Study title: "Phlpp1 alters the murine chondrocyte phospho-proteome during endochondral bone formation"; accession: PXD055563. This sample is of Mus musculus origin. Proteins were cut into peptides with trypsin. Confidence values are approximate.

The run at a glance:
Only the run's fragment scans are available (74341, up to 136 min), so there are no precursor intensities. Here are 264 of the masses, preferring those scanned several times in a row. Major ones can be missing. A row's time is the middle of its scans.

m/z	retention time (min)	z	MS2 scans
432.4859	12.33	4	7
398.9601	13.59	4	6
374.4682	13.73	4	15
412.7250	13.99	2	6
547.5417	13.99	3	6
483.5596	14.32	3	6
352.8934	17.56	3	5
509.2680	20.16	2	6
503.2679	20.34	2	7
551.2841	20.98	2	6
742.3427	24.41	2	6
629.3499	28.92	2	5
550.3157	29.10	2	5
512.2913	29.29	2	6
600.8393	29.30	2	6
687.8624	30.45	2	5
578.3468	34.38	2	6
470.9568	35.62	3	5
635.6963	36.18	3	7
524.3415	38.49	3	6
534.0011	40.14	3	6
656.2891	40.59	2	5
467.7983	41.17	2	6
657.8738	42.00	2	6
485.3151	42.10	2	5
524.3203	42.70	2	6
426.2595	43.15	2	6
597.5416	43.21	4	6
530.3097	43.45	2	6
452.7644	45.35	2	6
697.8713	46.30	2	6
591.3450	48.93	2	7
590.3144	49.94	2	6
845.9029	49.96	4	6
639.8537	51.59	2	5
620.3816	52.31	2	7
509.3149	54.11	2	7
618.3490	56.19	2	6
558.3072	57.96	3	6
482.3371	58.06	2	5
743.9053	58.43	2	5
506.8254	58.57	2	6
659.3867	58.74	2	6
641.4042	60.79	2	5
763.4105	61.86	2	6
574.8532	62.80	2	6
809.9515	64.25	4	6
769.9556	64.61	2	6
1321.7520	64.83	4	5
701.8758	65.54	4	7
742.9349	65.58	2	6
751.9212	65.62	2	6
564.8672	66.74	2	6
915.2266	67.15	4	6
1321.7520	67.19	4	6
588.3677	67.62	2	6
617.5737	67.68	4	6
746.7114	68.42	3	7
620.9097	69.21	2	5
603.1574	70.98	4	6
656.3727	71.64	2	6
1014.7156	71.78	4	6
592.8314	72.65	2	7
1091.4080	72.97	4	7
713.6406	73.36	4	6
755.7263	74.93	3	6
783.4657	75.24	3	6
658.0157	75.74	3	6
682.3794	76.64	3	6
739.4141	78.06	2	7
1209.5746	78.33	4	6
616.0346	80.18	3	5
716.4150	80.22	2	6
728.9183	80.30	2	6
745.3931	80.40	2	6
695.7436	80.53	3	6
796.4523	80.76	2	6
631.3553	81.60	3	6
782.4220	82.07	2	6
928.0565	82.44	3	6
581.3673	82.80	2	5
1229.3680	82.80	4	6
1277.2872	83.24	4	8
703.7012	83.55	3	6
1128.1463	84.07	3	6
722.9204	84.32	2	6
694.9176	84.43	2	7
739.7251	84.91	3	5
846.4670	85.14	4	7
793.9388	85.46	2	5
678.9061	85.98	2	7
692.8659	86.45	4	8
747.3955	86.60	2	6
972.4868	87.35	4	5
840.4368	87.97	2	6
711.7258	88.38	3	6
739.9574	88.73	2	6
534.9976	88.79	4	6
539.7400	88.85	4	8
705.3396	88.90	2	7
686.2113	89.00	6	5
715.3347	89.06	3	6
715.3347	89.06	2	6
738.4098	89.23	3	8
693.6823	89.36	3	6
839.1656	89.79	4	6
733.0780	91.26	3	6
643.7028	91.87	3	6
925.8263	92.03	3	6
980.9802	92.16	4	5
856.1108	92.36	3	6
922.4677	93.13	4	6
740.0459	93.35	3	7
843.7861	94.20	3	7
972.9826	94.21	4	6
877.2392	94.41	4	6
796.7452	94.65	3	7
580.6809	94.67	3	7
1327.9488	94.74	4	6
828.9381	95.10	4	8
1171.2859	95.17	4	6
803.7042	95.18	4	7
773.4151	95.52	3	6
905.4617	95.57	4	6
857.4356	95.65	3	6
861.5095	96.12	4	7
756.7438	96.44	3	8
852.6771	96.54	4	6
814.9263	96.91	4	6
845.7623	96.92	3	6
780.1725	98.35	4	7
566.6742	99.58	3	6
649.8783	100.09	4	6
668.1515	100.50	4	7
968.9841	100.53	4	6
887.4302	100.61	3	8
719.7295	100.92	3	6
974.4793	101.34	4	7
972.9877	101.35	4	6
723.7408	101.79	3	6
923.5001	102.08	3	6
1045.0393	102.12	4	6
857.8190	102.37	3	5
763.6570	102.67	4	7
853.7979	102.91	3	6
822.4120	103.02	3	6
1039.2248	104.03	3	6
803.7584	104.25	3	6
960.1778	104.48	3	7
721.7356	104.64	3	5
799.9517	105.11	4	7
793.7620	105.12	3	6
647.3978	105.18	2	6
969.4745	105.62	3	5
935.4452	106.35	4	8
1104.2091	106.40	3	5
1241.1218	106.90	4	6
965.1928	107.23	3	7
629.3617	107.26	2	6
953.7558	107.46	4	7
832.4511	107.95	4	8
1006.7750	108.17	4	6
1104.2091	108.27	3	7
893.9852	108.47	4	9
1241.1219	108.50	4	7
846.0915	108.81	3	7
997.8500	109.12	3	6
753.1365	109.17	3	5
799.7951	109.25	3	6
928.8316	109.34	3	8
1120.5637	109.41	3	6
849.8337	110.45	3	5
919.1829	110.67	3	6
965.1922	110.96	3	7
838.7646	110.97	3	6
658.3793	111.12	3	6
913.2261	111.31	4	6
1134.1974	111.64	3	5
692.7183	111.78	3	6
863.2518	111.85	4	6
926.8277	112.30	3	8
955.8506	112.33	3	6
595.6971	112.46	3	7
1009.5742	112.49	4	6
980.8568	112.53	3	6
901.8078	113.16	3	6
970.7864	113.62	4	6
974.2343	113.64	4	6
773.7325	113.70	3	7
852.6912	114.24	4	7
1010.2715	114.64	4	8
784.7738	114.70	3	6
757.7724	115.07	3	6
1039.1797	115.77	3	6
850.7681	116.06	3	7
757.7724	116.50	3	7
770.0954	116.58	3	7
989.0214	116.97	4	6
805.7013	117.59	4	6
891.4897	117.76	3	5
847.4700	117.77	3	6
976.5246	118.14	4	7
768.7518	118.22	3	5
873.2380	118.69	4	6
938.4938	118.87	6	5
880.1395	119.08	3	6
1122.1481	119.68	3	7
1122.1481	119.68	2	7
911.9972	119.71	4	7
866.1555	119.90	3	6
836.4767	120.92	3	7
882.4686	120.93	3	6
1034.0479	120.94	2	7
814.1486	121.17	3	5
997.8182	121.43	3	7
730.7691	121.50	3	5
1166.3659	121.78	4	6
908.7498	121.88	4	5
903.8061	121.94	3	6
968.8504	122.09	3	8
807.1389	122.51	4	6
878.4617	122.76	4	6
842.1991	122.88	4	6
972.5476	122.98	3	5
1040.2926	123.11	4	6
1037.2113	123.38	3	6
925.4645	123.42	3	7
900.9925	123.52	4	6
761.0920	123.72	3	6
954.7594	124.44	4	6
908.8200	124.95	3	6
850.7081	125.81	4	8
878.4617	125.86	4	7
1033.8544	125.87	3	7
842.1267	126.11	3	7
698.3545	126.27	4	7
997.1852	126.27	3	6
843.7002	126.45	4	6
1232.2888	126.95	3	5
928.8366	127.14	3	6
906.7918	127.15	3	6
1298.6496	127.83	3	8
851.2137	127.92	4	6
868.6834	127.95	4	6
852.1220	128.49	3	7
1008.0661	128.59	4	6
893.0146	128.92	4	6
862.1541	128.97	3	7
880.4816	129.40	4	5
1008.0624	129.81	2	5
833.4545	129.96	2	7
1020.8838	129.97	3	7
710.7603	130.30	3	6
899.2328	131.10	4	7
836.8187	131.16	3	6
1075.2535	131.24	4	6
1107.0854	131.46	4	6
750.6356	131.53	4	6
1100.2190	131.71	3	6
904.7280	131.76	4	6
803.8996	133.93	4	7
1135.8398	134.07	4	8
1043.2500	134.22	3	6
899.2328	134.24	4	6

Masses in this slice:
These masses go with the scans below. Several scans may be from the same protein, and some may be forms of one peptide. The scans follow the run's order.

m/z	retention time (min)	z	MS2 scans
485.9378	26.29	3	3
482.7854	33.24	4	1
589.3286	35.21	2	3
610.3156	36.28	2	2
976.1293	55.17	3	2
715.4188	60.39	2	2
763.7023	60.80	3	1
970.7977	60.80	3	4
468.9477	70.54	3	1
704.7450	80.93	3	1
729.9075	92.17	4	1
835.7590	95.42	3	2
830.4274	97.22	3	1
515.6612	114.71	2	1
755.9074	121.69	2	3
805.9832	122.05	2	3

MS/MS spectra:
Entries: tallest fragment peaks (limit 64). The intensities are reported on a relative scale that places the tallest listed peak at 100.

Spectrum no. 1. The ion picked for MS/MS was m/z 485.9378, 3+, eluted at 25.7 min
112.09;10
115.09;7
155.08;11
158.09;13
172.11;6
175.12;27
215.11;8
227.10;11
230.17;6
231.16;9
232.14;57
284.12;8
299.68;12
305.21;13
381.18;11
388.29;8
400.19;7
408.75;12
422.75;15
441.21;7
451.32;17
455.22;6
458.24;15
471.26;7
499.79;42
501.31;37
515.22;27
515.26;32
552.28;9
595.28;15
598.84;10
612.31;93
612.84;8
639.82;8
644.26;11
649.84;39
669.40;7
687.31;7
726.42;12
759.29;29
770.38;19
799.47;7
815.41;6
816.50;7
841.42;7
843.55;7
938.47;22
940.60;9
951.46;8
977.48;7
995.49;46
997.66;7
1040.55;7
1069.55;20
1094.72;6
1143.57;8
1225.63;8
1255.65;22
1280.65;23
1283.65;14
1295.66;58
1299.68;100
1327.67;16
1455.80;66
Proposed sequence: [+304.2071]-RGPAGTPGPEGR
Est. probability: 99%
Protein: Collagen alpha-2(XI) chain (Col11a2, Q64739)
Peak annotations:
112.09	imm. R-17
155.08	int GP
158.09	y1-17
175.12	y1
215.11	y2-17
227.10	int PE
231.16	b1(2+)
232.14	y2
284.12	int GPE
299.68	b3-17(2+)
305.21	whole tag
381.18	int PGPE
422.75	b6(2+)
441.21	y4-17
458.24	y4
499.79	b8(2+)
501.31	b2-17
515.26	y5
595.28	y6-17
612.31	y6
612.84	b10(2+)
669.40	b4-17
726.42	b5-17
770.38	y8
841.42	y9
938.47	y10
977.48	y11-18
995.49	y11
1455.80	p

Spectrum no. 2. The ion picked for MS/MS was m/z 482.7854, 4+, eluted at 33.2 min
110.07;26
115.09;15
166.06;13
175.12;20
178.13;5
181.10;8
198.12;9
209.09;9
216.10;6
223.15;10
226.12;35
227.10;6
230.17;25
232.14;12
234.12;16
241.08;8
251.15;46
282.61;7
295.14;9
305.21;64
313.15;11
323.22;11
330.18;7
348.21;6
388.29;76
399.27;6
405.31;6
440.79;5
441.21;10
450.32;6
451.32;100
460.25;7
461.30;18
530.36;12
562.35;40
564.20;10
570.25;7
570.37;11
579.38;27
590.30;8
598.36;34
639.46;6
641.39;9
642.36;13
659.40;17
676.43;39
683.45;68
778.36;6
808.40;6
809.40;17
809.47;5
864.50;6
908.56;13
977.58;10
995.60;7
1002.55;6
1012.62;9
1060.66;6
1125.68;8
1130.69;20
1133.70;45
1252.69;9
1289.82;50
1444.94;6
Proposed sequence: LHK[+304.2071]PQSQEPQK[+304.2071]
Est. probability: 99%
Protein: Collagen alpha-2(XI) chain (Col11a2, Q64739)
Peak annotations:
110.07	imm. H
223.15	a2
251.15	b2
295.14	int PQS-18
305.21	whole tag
313.15	int PQS
441.21	int PQSQ
451.32	y1
562.35	y2-17
570.25	int PQSQE
579.38	y2
659.40	y3-17
676.43	y3
683.45	b3
908.56	b5
977.58	b6-18
995.60	b6
1002.55	y6-18
1252.69	b8

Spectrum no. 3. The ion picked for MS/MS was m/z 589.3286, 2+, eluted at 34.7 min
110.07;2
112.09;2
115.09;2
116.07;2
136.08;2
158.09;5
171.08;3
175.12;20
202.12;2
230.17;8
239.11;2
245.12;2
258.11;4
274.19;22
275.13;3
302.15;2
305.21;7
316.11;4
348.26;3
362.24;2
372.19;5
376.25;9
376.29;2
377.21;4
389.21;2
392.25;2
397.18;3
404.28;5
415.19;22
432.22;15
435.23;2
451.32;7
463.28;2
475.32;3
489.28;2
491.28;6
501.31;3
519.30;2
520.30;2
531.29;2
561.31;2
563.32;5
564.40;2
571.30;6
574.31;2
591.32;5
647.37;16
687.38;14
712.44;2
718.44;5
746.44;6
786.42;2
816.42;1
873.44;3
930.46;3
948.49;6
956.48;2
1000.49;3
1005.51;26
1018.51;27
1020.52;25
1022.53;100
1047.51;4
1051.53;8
Proposed sequence: [+304.2071]-GEVGVP[+15.9949]GSR
Est. probability: 70%
Could also be: anything else - 30%
Protein: Collagen alpha-2(XI) chain (Col11a2, Q64739), if the peptide is right
Peak annotations:
112.09	imm. R-17
158.09	y1-17
175.12	y1
245.12	y2-17
258.11	int P[+15.9949]GS
302.15	y3-17
305.21	whole tag
362.24	b1
415.19	y4-17
432.22	y4
463.28	a2
491.28	b2
531.29	y5
647.37	b4
687.38	y7
718.44	a5
746.44	b5
816.42	y8

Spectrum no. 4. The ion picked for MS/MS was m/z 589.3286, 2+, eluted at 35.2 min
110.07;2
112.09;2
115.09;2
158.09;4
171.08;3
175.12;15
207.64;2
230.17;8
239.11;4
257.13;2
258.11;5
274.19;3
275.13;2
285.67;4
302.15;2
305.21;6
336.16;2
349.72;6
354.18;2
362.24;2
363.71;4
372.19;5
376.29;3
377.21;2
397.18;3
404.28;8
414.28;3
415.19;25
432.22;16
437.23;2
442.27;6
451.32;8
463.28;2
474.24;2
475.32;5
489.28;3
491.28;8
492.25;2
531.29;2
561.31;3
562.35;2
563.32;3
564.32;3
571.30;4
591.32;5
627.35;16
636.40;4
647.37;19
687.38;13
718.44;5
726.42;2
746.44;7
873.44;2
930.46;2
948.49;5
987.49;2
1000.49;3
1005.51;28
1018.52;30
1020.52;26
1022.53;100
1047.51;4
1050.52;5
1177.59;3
Proposed sequence: [+304.2071]-GEVGVP[+15.9949]GSR
Est. probability: 70%
Could also be: anything else - 30%
Protein: Collagen alpha-2(XI) chain (Col11a2, Q64739), if the peptide is right
Peak annotations:
112.09	imm. R-17
158.09	y1-17
175.12	y1
258.11	int P[+15.9949]GS
302.15	y3-17
305.21	whole tag
362.24	b1
415.19	y4-17
432.22	y4
463.28	a2
491.28	b2
531.29	y5
562.35	a3
647.37	b4
687.38	y7
718.44	a5
746.44	b5

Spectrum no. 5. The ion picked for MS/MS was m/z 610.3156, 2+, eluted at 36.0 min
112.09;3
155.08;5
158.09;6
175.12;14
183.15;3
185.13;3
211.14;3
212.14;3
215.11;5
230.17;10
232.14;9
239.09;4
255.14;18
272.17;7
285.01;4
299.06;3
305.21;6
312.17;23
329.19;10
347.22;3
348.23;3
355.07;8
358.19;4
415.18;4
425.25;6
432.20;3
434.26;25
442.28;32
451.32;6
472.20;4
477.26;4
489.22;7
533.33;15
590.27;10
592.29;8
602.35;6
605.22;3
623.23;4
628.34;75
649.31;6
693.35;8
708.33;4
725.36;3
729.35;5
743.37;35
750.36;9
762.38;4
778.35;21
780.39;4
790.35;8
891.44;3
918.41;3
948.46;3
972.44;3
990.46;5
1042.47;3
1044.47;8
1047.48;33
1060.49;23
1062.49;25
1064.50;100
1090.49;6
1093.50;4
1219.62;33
Proposed sequence: [+304.2071]-GDDGEIGPR
Est. probability: 99%
Protein: Collagen alpha-2(XI) chain (Col11a2, Q64739)
Peak annotations:
112.09	imm. R-17
158.09	y1-17
175.12	y1
255.14	y2-17
272.17	y2
305.21	whole tag
312.17	y3-17
329.19	y3
425.25	y4-17
442.28	y4
477.26	b2
592.29	b3
628.34	y6
649.31	b4
725.36	y7-18
743.37	y7
750.36	a5
778.35	b5
891.44	b6
948.46	b7
1219.62	p
Looks chimeric with: [+304.2071]-EVC[+57.0215]SEQAETGPC[+57.0215]R [z=3] - y3 432.20, y4 489.22, b2 533.33, y5 590.27, b3 693.35, b4 780.39, y7 790.35, y8 918.41

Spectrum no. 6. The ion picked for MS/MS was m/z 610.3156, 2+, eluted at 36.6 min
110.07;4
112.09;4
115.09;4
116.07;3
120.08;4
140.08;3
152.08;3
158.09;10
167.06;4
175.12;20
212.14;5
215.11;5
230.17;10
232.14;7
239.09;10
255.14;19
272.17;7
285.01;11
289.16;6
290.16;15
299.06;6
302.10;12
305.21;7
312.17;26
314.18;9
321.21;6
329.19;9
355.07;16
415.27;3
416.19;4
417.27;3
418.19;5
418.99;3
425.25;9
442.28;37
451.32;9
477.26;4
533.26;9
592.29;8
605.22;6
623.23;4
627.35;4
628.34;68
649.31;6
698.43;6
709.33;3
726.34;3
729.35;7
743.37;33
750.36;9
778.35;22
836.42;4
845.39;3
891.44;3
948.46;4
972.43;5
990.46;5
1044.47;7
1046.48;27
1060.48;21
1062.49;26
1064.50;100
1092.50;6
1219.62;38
The same precursor as scan 5. The peaks in common include scan 5's b6, b7, y1, y2, y3, y4, y6 and y7.
Proposed sequence: [+304.2071]-GDDGEIGPR
Est. probability: 99%
Protein: Collagen alpha-2(XI) chain (Col11a2, Q64739)
Peak annotations:
112.09	imm. R-17
158.09	y1-17
175.12	y1
255.14	y2-17
272.17	y2
305.21	whole tag
312.17	y3-17
329.19	y3
425.25	y4-17
442.28	y4
477.26	b2
592.29	b3
628.34	y6
649.31	b4
726.34	y7-17
743.37	y7
750.36	a5
778.35	b5
891.44	b6
948.46	b7
1219.62	p

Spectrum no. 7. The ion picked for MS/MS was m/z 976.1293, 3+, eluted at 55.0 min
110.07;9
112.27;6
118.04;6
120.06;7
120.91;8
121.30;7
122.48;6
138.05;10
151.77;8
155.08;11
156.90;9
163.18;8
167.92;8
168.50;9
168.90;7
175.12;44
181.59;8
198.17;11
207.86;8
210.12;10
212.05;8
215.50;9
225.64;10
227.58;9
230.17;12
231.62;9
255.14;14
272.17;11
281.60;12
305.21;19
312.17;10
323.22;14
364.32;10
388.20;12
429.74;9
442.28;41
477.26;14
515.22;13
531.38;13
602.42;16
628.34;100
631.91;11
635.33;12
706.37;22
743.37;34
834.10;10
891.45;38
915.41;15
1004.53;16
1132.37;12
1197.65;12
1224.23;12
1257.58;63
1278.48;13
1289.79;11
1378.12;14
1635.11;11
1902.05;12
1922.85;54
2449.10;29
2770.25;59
Proposed sequence: [+304.2071]-GDTGAQGLP[+15.9949]GPPGEDGERGDDGEIGPR
Est. probability: 20%
Could also be: [+304.2071]-GDTGAQGLPGPP[+15.9949]GEDGERGDDGEIGPR - 20%; anything else - 60%
Localization is not certain.
Protein: Collagen alpha-2(XI) chain (Col11a2, Q64739), if the peptide is right
Peak annotations for the first candidate:
155.08	int GP
175.12	y1
255.14	y2-17
272.17	y2
305.21	whole tag
312.17	y3-17
442.28	y4
477.26	b2
628.34	y6
635.33	b4
706.37	b5
743.37	y7
891.45	b7
915.41	y9
1004.53	b8
1257.58	y12
1922.85	y19

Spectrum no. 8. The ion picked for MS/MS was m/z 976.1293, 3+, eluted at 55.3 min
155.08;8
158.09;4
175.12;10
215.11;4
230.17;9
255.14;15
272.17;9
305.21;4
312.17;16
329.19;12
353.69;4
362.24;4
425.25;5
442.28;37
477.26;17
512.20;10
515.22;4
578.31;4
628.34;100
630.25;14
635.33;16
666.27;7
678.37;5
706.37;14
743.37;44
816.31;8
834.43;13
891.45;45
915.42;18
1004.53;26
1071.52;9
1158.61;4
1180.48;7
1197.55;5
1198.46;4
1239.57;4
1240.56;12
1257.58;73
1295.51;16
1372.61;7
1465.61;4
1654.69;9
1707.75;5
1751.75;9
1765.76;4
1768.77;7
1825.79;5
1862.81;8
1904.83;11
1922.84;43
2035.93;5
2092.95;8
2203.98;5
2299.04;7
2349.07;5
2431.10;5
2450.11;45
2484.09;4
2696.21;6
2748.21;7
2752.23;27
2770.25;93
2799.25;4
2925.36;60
Relative to scan 5, the neutral mass is about 1706.75 Da heavier. The peaks in common include that scan's b2, y1, y2, y3, y4, y6 and y7. Shifted by that mass: that scan's b3 to 2299.04 (b21 here).
Proposed sequence: [+304.2071]-GDTGAQGLPGPP[+15.9949]GEDGERGDDGEIGPR
Est. probability: 70%
Could also be: anything else - 30%
Protein: Collagen alpha-2(XI) chain (Col11a2, Q64739), if the peptide is right
Peak annotations:
155.08	int PG
158.09	y1-17
175.12	y1
255.14	y2-17
272.17	y2
305.21	whole tag
312.17	y3-17
329.19	y3
362.24	b1
425.25	y4-17
442.28	y4
477.26	b2
512.20	int PP[+15.9949]GED
578.31	b3
628.34	y6
635.33	b4
678.37	a5
706.37	b5
743.37	y7
834.43	b6
891.45	b7
915.42	y9
1004.53	b8
1071.52	y10
1158.61	b10
1239.57	y12-18
1240.56	y12-17
1257.58	y12
1372.61	y13
1654.69	y16-17
1751.75	y17-17
1768.77	y17
1825.79	y18
1904.83	y19-18
1922.84	y19
2035.93	y20
2092.95	y21
2203.98	y22-17
2299.04	b21
2349.07	y24
2450.11	y25

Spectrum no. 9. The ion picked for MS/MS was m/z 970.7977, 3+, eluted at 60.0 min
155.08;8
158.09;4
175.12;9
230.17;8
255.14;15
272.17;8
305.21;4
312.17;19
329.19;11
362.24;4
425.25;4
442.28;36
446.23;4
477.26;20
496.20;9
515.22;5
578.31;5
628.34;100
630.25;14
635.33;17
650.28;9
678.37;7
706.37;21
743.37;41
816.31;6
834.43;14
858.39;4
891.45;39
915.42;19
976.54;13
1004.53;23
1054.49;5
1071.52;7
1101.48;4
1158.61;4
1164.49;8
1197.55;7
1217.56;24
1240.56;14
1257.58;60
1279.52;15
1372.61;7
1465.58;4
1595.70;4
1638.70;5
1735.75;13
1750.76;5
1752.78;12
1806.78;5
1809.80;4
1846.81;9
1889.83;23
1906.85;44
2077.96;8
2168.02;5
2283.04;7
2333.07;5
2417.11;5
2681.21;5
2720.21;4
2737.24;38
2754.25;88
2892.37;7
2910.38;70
Compared with scan 5, this peptide measures about 1690.75 Da heavier. The peaks in common include scan 5's b2, y1, y2, y3, y4, y6 and y7. Moved by the same mass: that scan's b3 to 2283.04 (b21 here).
Proposed sequence: [+304.2071]-GDTGAQGLPGPPGEDGERGDDGEIGPR
Est. probability: 99%
Protein: Collagen alpha-2(XI) chain (Col11a2, Q64739)
Peak annotations:
155.08	int PG
158.09	y1-17
175.12	y1
255.14	y2-17
272.17	y2
305.21	whole tag
312.17	y3-17
329.19	y3
362.24	b1
425.25	y4-17
442.28	y4
477.26	b2
496.20	int PPGED
578.31	b3
628.34	y6
635.33	b4
678.37	a5
706.37	b5
743.37	y7
834.43	b6
858.39	y8
891.45	b7
915.42	y9
976.54	a8
1004.53	b8
1054.49	y10-17
1071.52	y10
1158.61	b10
1217.56	y25(2+)
1240.56	y12-17
1257.58	y12
1372.61	y13
1638.70	y16-17
1735.75	y17-17
1752.78	y17
1809.80	y18
1889.83	y19-17
1906.85	y19
2168.02	b20
2283.04	b21
2333.07	y24
2417.11	y25-17
2910.38	p

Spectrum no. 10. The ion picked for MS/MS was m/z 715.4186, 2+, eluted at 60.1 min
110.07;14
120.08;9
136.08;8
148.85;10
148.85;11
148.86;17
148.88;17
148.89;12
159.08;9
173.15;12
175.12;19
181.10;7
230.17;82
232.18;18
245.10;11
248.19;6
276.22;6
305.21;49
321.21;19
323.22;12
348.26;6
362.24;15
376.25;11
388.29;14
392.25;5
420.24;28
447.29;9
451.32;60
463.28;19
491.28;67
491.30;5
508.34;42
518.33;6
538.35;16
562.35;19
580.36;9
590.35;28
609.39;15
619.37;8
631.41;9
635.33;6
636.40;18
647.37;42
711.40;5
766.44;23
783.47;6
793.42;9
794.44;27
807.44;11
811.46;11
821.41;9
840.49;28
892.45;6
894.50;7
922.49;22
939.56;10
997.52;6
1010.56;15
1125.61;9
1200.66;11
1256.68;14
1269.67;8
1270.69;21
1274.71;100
Proposed sequence: [+304.2071]-GEVGFQGK[+304.2071]
Est. probability: 99%
Protein: Collagen alpha-2(XI) chain (Col11a2, Q64739)
Peak annotations:
120.08	imm. F
305.21	whole tag
362.24	b1
451.32	y1
463.28	a2
491.28	b2
508.34	y2
562.35	a3
590.35	b3
619.37	y3-17
636.40	y3
647.37	b4
766.44	y4-17
783.47	y4
794.44	b5
840.49	y5
894.50	a6
922.49	b6
939.56	y6

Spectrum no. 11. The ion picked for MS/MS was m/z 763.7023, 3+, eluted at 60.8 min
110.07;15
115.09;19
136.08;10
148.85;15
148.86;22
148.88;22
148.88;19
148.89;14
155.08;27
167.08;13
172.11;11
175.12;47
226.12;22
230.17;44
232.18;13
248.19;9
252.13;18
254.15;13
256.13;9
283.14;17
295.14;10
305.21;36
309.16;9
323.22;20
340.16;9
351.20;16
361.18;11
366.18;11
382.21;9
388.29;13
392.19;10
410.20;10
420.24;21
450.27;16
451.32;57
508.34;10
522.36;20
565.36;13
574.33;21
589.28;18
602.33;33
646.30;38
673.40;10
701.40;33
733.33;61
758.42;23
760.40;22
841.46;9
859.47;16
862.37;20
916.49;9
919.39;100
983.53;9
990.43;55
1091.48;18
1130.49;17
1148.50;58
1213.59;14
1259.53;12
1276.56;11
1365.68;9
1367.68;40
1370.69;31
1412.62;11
Proposed sequence: TGPPGPPGVVGPQGTAGESGPMGER
Est. probability: 99%
Protein: Collagen alpha-2(XI) chain (Col11a2, Q64739)
Peak annotations:
155.08	int GP
175.12	y1
226.12	int PQ
252.13	int GPP
254.15	int PGV
256.13	b3
283.14	int GPQ
295.14	y5(2+)
309.16	int GPPG
340.16	int GPQG
351.20	int PPGV
361.18	y3
382.21	a5
392.19	b5-18
410.20	b5
450.27	int PPGVV
589.28	y5
646.30	y6
733.33	y7
760.40	b9
841.46	b10-18
859.47	b10
862.37	y8
916.49	b11
919.39	y9
990.43	y10
1091.48	y11
1130.49	y12-18
1148.50	y12
1259.53	y13-17
1276.56	y13
1412.62	y15-18

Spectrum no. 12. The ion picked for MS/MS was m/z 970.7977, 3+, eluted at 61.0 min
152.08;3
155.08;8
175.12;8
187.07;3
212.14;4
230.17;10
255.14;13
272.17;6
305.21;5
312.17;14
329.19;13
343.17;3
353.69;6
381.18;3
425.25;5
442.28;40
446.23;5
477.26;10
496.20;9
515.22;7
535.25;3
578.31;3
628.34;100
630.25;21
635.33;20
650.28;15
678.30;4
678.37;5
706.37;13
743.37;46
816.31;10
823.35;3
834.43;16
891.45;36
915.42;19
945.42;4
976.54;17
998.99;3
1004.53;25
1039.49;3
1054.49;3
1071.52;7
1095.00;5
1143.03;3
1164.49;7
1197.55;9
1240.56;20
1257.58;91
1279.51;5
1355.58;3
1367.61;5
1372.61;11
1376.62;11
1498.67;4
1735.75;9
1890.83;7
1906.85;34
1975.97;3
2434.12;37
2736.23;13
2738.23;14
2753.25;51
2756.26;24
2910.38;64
Same precursor as scan 9. The peaks in common include that scan's y4, y6, y7, y9, y10, y12, y13 and y19.
Proposed sequence: [+304.2071]-GDTGAQGLPGPPGEDGERGDDGEIGPR
Est. probability: 99%
Protein: Collagen alpha-2(XI) chain (Col11a2, Q64739)
Peak annotations:
155.08	int PG
175.12	y1
187.07	int GE
255.14	y2-17
272.17	y2
305.21	whole tag
312.17	y3-17
329.19	y3
343.17	int GER
381.18	int PPGE
425.25	y4-17
442.28	y4
477.26	b2
496.20	int PPGED
535.25	int PGPPGE
578.31	b3
628.34	y6
635.33	b4
678.30	y13-17(2+)
678.37	a5
706.37	b5
743.37	y7
834.43	b6
891.45	b7
915.42	y9
976.54	a8
1004.53	b8
1054.49	y10-17
1071.52	y10
1240.56	y12-17
1257.58	y12
1355.58	y13-17
1372.61	y13
1735.75	y17-17
1906.85	y19
2434.12	y25
2910.38	p

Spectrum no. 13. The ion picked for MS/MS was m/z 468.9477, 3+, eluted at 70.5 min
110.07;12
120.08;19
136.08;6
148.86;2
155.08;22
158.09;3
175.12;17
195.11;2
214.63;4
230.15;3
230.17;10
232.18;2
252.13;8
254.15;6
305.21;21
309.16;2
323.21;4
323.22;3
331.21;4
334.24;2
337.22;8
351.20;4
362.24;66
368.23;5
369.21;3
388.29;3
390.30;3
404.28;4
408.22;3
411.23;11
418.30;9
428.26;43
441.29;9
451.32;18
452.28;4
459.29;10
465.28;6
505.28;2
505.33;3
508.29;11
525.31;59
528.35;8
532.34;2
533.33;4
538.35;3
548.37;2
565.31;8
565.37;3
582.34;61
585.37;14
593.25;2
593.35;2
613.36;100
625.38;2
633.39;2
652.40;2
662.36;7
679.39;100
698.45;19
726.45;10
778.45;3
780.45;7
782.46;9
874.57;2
Proposed sequence: [+304.2071]-GPPGIPGPPGVR
Est. probability: 99%
Protein: Collagen alpha-2(XI) chain (Col11a2, Q64739)
Peak annotations:
155.08	int PG
158.09	y1-17
175.12	y1
195.11	int PP
214.63	y4(2+)
252.13	int PPG
305.21	whole tag
309.16	int GPPG
331.21	y3
334.24	a1
351.20	int PPGV
362.24	b1
411.23	y4-17
428.26	y4
459.29	b2
505.28	int PGPPGV
508.29	y5-17
525.31	y5
528.35	a3
565.31	y6-17
582.34	y6
585.37	a4
613.36	b4
662.36	y7-17
679.39	y7
698.45	a5
726.45	b5

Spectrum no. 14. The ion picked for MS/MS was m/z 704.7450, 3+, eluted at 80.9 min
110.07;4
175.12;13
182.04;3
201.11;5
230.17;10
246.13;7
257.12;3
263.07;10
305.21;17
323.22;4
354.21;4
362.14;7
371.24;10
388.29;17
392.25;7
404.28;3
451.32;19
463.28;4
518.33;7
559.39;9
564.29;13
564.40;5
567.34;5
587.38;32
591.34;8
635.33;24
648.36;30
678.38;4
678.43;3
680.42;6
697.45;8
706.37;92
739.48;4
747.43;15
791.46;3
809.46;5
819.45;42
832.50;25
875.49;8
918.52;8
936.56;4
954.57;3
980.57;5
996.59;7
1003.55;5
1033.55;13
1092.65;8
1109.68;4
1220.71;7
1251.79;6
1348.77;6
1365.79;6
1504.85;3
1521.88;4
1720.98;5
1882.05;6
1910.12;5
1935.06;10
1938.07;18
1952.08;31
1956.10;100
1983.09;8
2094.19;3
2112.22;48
Proposed sequence: [+304.2071]-SAQGVQQLGLELGRPVR
Est. probability: 99%
Protein: Collagen alpha-2(XI) chain (Col11a2, Q64739)
Peak annotations:
175.12	y1
257.12	int AQG
305.21	whole tag
354.21	y3-17
371.24	y3
392.25	b1
463.28	b2
567.34	y5-17
591.34	b3
648.36	b4
680.42	y6-17
697.45	y6
747.43	b5
809.46	y7-17
875.49	b6
996.59	y9
1003.55	b7
1092.65	y10-17
1109.68	y10
1220.71	y11-17
1348.77	y12-17
1365.79	y12
1504.85	y14-17
1521.88	y14
1720.98	y16
2112.22	p

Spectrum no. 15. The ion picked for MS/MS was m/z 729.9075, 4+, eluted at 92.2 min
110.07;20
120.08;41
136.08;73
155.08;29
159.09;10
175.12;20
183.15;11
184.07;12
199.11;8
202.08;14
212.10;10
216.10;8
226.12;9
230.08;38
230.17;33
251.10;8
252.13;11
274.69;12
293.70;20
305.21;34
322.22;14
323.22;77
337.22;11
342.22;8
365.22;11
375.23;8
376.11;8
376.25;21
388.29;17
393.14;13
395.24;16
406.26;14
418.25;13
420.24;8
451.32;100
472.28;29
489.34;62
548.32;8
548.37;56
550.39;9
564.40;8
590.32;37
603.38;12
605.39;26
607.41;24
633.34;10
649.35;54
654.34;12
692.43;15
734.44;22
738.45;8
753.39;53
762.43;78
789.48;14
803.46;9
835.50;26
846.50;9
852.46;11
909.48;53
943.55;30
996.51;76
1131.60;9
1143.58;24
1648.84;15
Proposed sequence: [+304.2071]-GETGIPGASGPIGPGGPPGLPGPSGPK[+304.2071]
Est. probability: 90%
Protein: Collagen alpha-2(XI) chain (Col11a2, Q64739)
Peak annotations:
212.10	int GPG
216.10	int GAS
226.12	int PGA
252.13	int GPP
274.69	y2(2+)
305.21	whole tag
365.22	int PIGP
395.24	y5(2+)
451.32	y1
472.28	y7(2+)
548.37	y2
605.39	y3
649.35	b4
692.43	y4
734.44	a5
762.43	b5
789.48	y5
846.50	y6
943.55	y7
1131.60	b10

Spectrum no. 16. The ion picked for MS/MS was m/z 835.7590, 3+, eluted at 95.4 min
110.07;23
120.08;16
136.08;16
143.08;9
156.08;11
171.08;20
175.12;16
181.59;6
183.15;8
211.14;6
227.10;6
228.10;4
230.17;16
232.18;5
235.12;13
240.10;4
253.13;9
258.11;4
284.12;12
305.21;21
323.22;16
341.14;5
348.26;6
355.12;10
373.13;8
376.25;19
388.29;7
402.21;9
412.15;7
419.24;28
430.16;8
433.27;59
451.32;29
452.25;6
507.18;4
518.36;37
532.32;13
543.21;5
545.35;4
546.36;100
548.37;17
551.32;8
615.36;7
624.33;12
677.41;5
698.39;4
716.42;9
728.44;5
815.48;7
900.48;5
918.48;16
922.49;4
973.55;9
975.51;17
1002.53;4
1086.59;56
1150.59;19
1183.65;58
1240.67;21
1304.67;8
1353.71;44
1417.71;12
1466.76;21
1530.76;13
Proposed sequence: [+304.2071]-AGLP[+15.9949]GSDGP[+15.9949]P[+15.9949]GPP[+15.9949]GTSLM[+15.9949]LPFR
Est. probability: 70%
Could also be: anything else - 30%
Protein: Collagen alpha-2(XI) chain (Col11a2, Q64739), if the peptide is right
Peak annotations:
120.08	imm. F
143.08	int P[+15.9949]G-28
171.08	int P[+15.9949]G
175.12	y1
183.15	int LP-28
211.14	int LP
227.10	int P[+15.9949]P[+15.9949]
240.10	int P[+15.9949]GS-18
258.11	int P[+15.9949]GS
284.12	int GP[+15.9949]P[+15.9949]
305.21	whole tag
341.14	int GP[+15.9949]P[+15.9949]G
348.26	a1
373.13	int P[+15.9949]GSD
376.25	b1
402.21	y3-17
419.24	y3
430.16	int P[+15.9949]GSDG
433.27	b2
518.36	a3
532.32	y4
543.21	int P[+15.9949]GSDGP[+15.9949]
546.36	b3
615.36	y5-64
624.33	y11(2+)
716.42	b5
728.44	y6-64
815.48	y7-64
900.48	b7-18
918.48	b7
973.55	y9-64
975.51	b8
1086.59	y10-64
1150.59	y10
1183.65	y11-64
1240.67	y12-64
1304.67	y12
1353.71	y13-64
1417.71	y13
1466.76	y14-64
1530.76	y14

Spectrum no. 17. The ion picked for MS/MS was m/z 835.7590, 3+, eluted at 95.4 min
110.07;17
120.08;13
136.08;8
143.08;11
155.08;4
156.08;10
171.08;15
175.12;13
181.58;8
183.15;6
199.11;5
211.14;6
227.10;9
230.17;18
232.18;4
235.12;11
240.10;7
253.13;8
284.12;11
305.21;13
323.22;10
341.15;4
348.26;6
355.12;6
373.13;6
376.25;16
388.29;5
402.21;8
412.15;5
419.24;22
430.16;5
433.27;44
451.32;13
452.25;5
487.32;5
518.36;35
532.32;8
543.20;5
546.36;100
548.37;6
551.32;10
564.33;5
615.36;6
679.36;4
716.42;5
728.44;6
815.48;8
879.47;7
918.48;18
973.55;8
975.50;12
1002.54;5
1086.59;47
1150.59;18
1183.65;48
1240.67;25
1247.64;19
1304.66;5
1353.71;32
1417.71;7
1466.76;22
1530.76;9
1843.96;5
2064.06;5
Proposed sequence: [+304.2071]-AGLP[+15.9949]GSDGP[+15.9949]P[+15.9949]GPP[+15.9949]GTSLM[+15.9949]LPFR
Est. probability: 75%
Could also be: anything else - 25%
Protein: Collagen alpha-2(XI) chain (Col11a2, Q64739), if the peptide is right
Peak annotations:
120.08	imm. F
143.08	int P[+15.9949]G-28
155.08	int GP
171.08	int P[+15.9949]G
175.12	y1
183.15	int LP-28
199.11	int P[+15.9949]P[+15.9949]-28
211.14	int LP
227.10	int P[+15.9949]P[+15.9949]
284.12	int GP[+15.9949]P[+15.9949]
305.21	whole tag
341.15	int GP[+15.9949]P[+15.9949]G
348.26	a1
373.13	int P[+15.9949]GSD
376.25	b1
402.21	y3-17
419.24	y3
430.16	int P[+15.9949]GSDG
433.27	b2
518.36	a3
532.32	y4
543.20	int P[+15.9949]GSDGP[+15.9949]
546.36	b3
615.36	y5-64
679.36	y5
716.42	b5
728.44	y6-64
815.48	y7-64
879.47	y7
918.48	b7
973.55	y9-64
975.50	b8
1086.59	y10-64
1150.59	y10
1183.65	y11-64
1240.67	y12-64
1247.64	y11
1304.66	y12
1353.71	y13-64
1417.71	y13
1466.76	y14-64
1530.76	y14

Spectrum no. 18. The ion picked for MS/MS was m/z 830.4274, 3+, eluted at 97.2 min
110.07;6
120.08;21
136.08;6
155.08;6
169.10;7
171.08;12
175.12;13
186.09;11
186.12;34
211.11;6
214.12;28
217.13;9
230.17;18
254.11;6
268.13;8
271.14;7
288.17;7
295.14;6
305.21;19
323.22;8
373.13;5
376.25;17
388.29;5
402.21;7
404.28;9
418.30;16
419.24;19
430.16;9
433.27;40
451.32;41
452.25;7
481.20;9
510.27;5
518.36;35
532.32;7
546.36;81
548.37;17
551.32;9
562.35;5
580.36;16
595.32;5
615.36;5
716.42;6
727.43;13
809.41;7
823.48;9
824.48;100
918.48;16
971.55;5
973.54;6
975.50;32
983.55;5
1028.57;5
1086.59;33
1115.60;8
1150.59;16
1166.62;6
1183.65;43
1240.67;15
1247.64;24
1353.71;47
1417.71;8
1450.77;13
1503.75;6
Proposed sequence: [+304.2071]-AGLP[+15.9949]GSDGPP[+15.9949]GPP[+15.9949]GTSLM[+15.9949]LPFR
Est. probability: 70%
Could also be: anything else - 30%
Protein: Collagen alpha-2(XI) chain (Col11a2, Q64739), if the peptide is right
Peak annotations:
120.08	imm. F
175.12	y1
268.13	int GPP[+15.9949]
305.21	whole tag
373.13	int P[+15.9949]GSD
376.25	b1
402.21	y3-17
419.24	y3
430.16	int P[+15.9949]GSDG
433.27	b2
510.27	y9-18(2+)
518.36	a3
532.32	y4
546.36	b3
615.36	y5-64
716.42	b5
918.48	b7
973.54	y9-64
975.50	b8
1086.59	y10-64
1150.59	y10
1183.65	y11-64
1240.67	y12-64
1247.64	y11
1353.71	y13-64
1417.71	y13
1450.77	y14-64

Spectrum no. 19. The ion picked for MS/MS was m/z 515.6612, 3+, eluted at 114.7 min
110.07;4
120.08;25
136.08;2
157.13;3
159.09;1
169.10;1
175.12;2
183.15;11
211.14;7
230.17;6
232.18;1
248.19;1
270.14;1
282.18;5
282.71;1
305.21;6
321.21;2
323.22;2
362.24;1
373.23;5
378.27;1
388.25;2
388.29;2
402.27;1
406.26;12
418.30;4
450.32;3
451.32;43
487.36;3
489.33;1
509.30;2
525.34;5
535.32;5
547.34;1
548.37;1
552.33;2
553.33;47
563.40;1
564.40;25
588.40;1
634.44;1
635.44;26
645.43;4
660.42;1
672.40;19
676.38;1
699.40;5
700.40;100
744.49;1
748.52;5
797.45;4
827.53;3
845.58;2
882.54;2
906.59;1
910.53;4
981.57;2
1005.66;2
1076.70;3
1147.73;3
Proposed sequence: [+304.2071]-TFFPLALK[+304.2071]
Est. probability: 99%
Protein: Zinc finger C2HC domain-containing protein 1A (Zc2hc1a, Q8BJH1)
Peak annotations:
120.08	imm. F
183.15	int PL-28
211.14	int PL
282.18	int PLA
282.71	y2(2+)
305.21	whole tag
378.27	a1
406.26	b1
451.32	y1
525.34	a2
535.32	b2-18
553.33	b2
564.40	y2
635.44	y3
672.40	a3
700.40	b3
748.52	y4
797.45	b4
845.58	y5
882.54	a5
910.53	b5
981.57	b6

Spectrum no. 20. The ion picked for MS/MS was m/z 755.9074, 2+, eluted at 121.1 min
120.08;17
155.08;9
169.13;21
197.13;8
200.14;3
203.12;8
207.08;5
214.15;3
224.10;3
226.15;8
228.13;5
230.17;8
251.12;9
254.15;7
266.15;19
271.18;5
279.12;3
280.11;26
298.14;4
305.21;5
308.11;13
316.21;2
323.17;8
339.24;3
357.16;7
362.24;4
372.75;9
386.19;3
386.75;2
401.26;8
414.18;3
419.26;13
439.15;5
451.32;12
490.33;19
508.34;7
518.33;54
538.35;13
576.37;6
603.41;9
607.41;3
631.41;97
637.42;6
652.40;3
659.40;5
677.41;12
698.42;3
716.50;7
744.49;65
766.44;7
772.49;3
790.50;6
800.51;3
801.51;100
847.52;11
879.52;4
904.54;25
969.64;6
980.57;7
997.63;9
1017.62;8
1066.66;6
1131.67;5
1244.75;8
Proposed sequence: [+304.2071]-GGVLLGPVC[+57.0215]FMG
Est. probability: 99%
Protein: Collagen alpha-2(XI) chain (Col11a2, Q64739)
Peak annotations:
120.08	imm. F
155.08	int GP
169.13	int PV-28
197.13	int PV
207.08	y2
251.12	int FM-28
254.15	int GPV
279.12	int FM
280.11	int C[+57.0215]F-28
305.21	whole tag
308.11	int C[+57.0215]F
357.16	int PVC[+57.0215]
362.24	b1
414.18	int GPVC[+57.0215]
419.26	b2
439.15	int C[+57.0215]FM
490.33	a3
518.33	b3
603.41	a4
631.41	b4
716.50	a5
744.49	b5
801.51	b6
969.64	a8
997.63	b8

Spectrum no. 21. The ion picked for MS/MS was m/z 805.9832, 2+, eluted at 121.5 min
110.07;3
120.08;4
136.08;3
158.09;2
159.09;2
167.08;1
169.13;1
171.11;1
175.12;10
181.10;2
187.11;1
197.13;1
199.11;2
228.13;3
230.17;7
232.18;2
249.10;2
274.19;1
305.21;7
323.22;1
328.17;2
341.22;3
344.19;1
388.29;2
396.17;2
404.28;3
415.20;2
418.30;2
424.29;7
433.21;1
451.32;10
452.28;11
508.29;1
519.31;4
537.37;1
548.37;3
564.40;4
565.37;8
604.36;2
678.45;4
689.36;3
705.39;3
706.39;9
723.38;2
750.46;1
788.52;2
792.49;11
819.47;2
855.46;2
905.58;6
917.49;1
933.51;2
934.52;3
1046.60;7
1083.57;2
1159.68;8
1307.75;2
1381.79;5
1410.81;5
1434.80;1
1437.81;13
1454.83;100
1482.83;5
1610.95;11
Proposed sequence: [+304.2071]-FILNLPTFSVR
Est. probability: 99%
Protein: Proteasome subunit beta type-2 (Psmb2, Q9R1P3)
Peak annotations:
120.08	imm. F
158.09	y1-17
175.12	y1
274.19	y2
305.21	whole tag
341.22	int ILN
344.19	y3-17
424.29	a1
433.21	int PTFS
452.28	b1
508.29	y4
537.37	a2
565.37	b2
678.45	b3
689.36	y6-17
706.39	y6
792.49	b4
819.47	y7
905.58	b5
933.51	y8
934.52	y8 M+1
1046.60	y9
1159.68	y10
1610.95	p

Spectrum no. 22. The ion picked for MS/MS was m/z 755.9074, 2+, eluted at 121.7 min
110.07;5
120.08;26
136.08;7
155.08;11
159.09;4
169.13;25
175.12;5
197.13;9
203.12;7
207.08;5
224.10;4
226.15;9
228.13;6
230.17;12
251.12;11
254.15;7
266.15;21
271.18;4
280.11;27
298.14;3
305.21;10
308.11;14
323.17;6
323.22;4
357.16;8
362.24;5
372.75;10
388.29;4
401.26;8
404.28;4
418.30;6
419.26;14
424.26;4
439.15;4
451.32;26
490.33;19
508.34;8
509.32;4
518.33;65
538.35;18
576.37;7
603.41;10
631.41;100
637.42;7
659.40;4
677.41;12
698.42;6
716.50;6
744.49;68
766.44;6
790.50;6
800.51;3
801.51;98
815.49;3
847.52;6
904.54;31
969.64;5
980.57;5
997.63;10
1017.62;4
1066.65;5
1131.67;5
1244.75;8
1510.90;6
Same precursor as scan 20. Recurring here: that scan's b1, b2, b3, b4, b5, b6, b8 and y2.
Proposed sequence: [+304.2071]-GGVLLGPVC[+57.0215]FMG
Est. probability: 99%
Protein: Collagen alpha-2(XI) chain (Col11a2, Q64739)
Peak annotations:
120.08	imm. F
155.08	int GP
169.13	int PV-28
197.13	int PV
207.08	y2
254.15	int GPV
280.11	int C[+57.0215]F-28
305.21	whole tag
308.11	int C[+57.0215]F
357.16	int PVC[+57.0215]
362.24	b1
419.26	b2
439.15	int C[+57.0215]FM
490.33	a3
518.33	b3
603.41	a4
631.41	b4
716.50	a5
744.49	b5
801.51	b6
969.64	a8
997.63	b8

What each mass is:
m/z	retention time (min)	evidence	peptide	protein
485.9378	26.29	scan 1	[+304.2071]-RGPAGTPGPEGR	Col11a2
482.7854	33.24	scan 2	LHK[+304.2071]PQSQEPQK[+304.2071]	Col11a2
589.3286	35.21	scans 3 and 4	[+304.2071]-GEVGVP[+15.9949]GSR (uncertain)	Col11a2, if the peptide is right
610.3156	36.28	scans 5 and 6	[+304.2071]-GDDGEIGPR	Col11a2
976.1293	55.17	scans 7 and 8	[+304.2071]-GDTGAQGLPGPP[+15.9949]GEDGERGDDGEIGPR (uncertain)	Col11a2, if the peptide is right
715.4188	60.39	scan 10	[+304.2071]-GEVGFQGK[+304.2071]	Col11a2
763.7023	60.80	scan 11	TGPPGPPGVVGPQGTAGESGPMGER	Col11a2
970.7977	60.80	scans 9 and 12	[+304.2071]-GDTGAQGLPGPPGEDGERGDDGEIGPR	Col11a2
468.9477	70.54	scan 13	[+304.2071]-GPPGIPGPPGVR	Col11a2
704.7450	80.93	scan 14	[+304.2071]-SAQGVQQLGLELGRPVR	Col11a2
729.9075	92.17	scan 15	[+304.2071]-GETGIPGASGPIGPGGPPGLPGPSGPK[+304.2071]	Col11a2
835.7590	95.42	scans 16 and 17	[+304.2071]-AGLP[+15.9949]GSDGP[+15.9949]P[+15.9949]GPP[+15.9949]GTSLM[+15.9949]LPFR (uncertain)	Col11a2, if the peptide is right
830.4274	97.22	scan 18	[+304.2071]-AGLP[+15.9949]GSDGPP[+15.9949]GPP[+15.9949]GTSLM[+15.9949]LPFR (uncertain)	Col11a2, if the peptide is right
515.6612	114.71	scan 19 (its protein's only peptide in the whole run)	[+304.2071]-TFFPLALK[+304.2071]	Zc2hc1a (rests on one peptide)
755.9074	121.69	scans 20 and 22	[+304.2071]-GGVLLGPVC[+57.0215]FMG	Col11a2
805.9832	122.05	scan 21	[+304.2071]-FILNLPTFSVR	Psmb2

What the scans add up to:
- Scans 1, 2, 5, 6, 9, 10, 11, 12, 13, 14, 15, 20 and 22: 10 peptides of Collagen alpha-2(XI) chain (Col11a2, Q64739). These scans cover residues 105-121, 255-265, 574-600, 616-627, 910-942, 1320-1331, 1444-1470 and 1725-1736 of its 1736 residues. Scans 3, 4, 7, 8, 16, 17 and 18 may belong here too.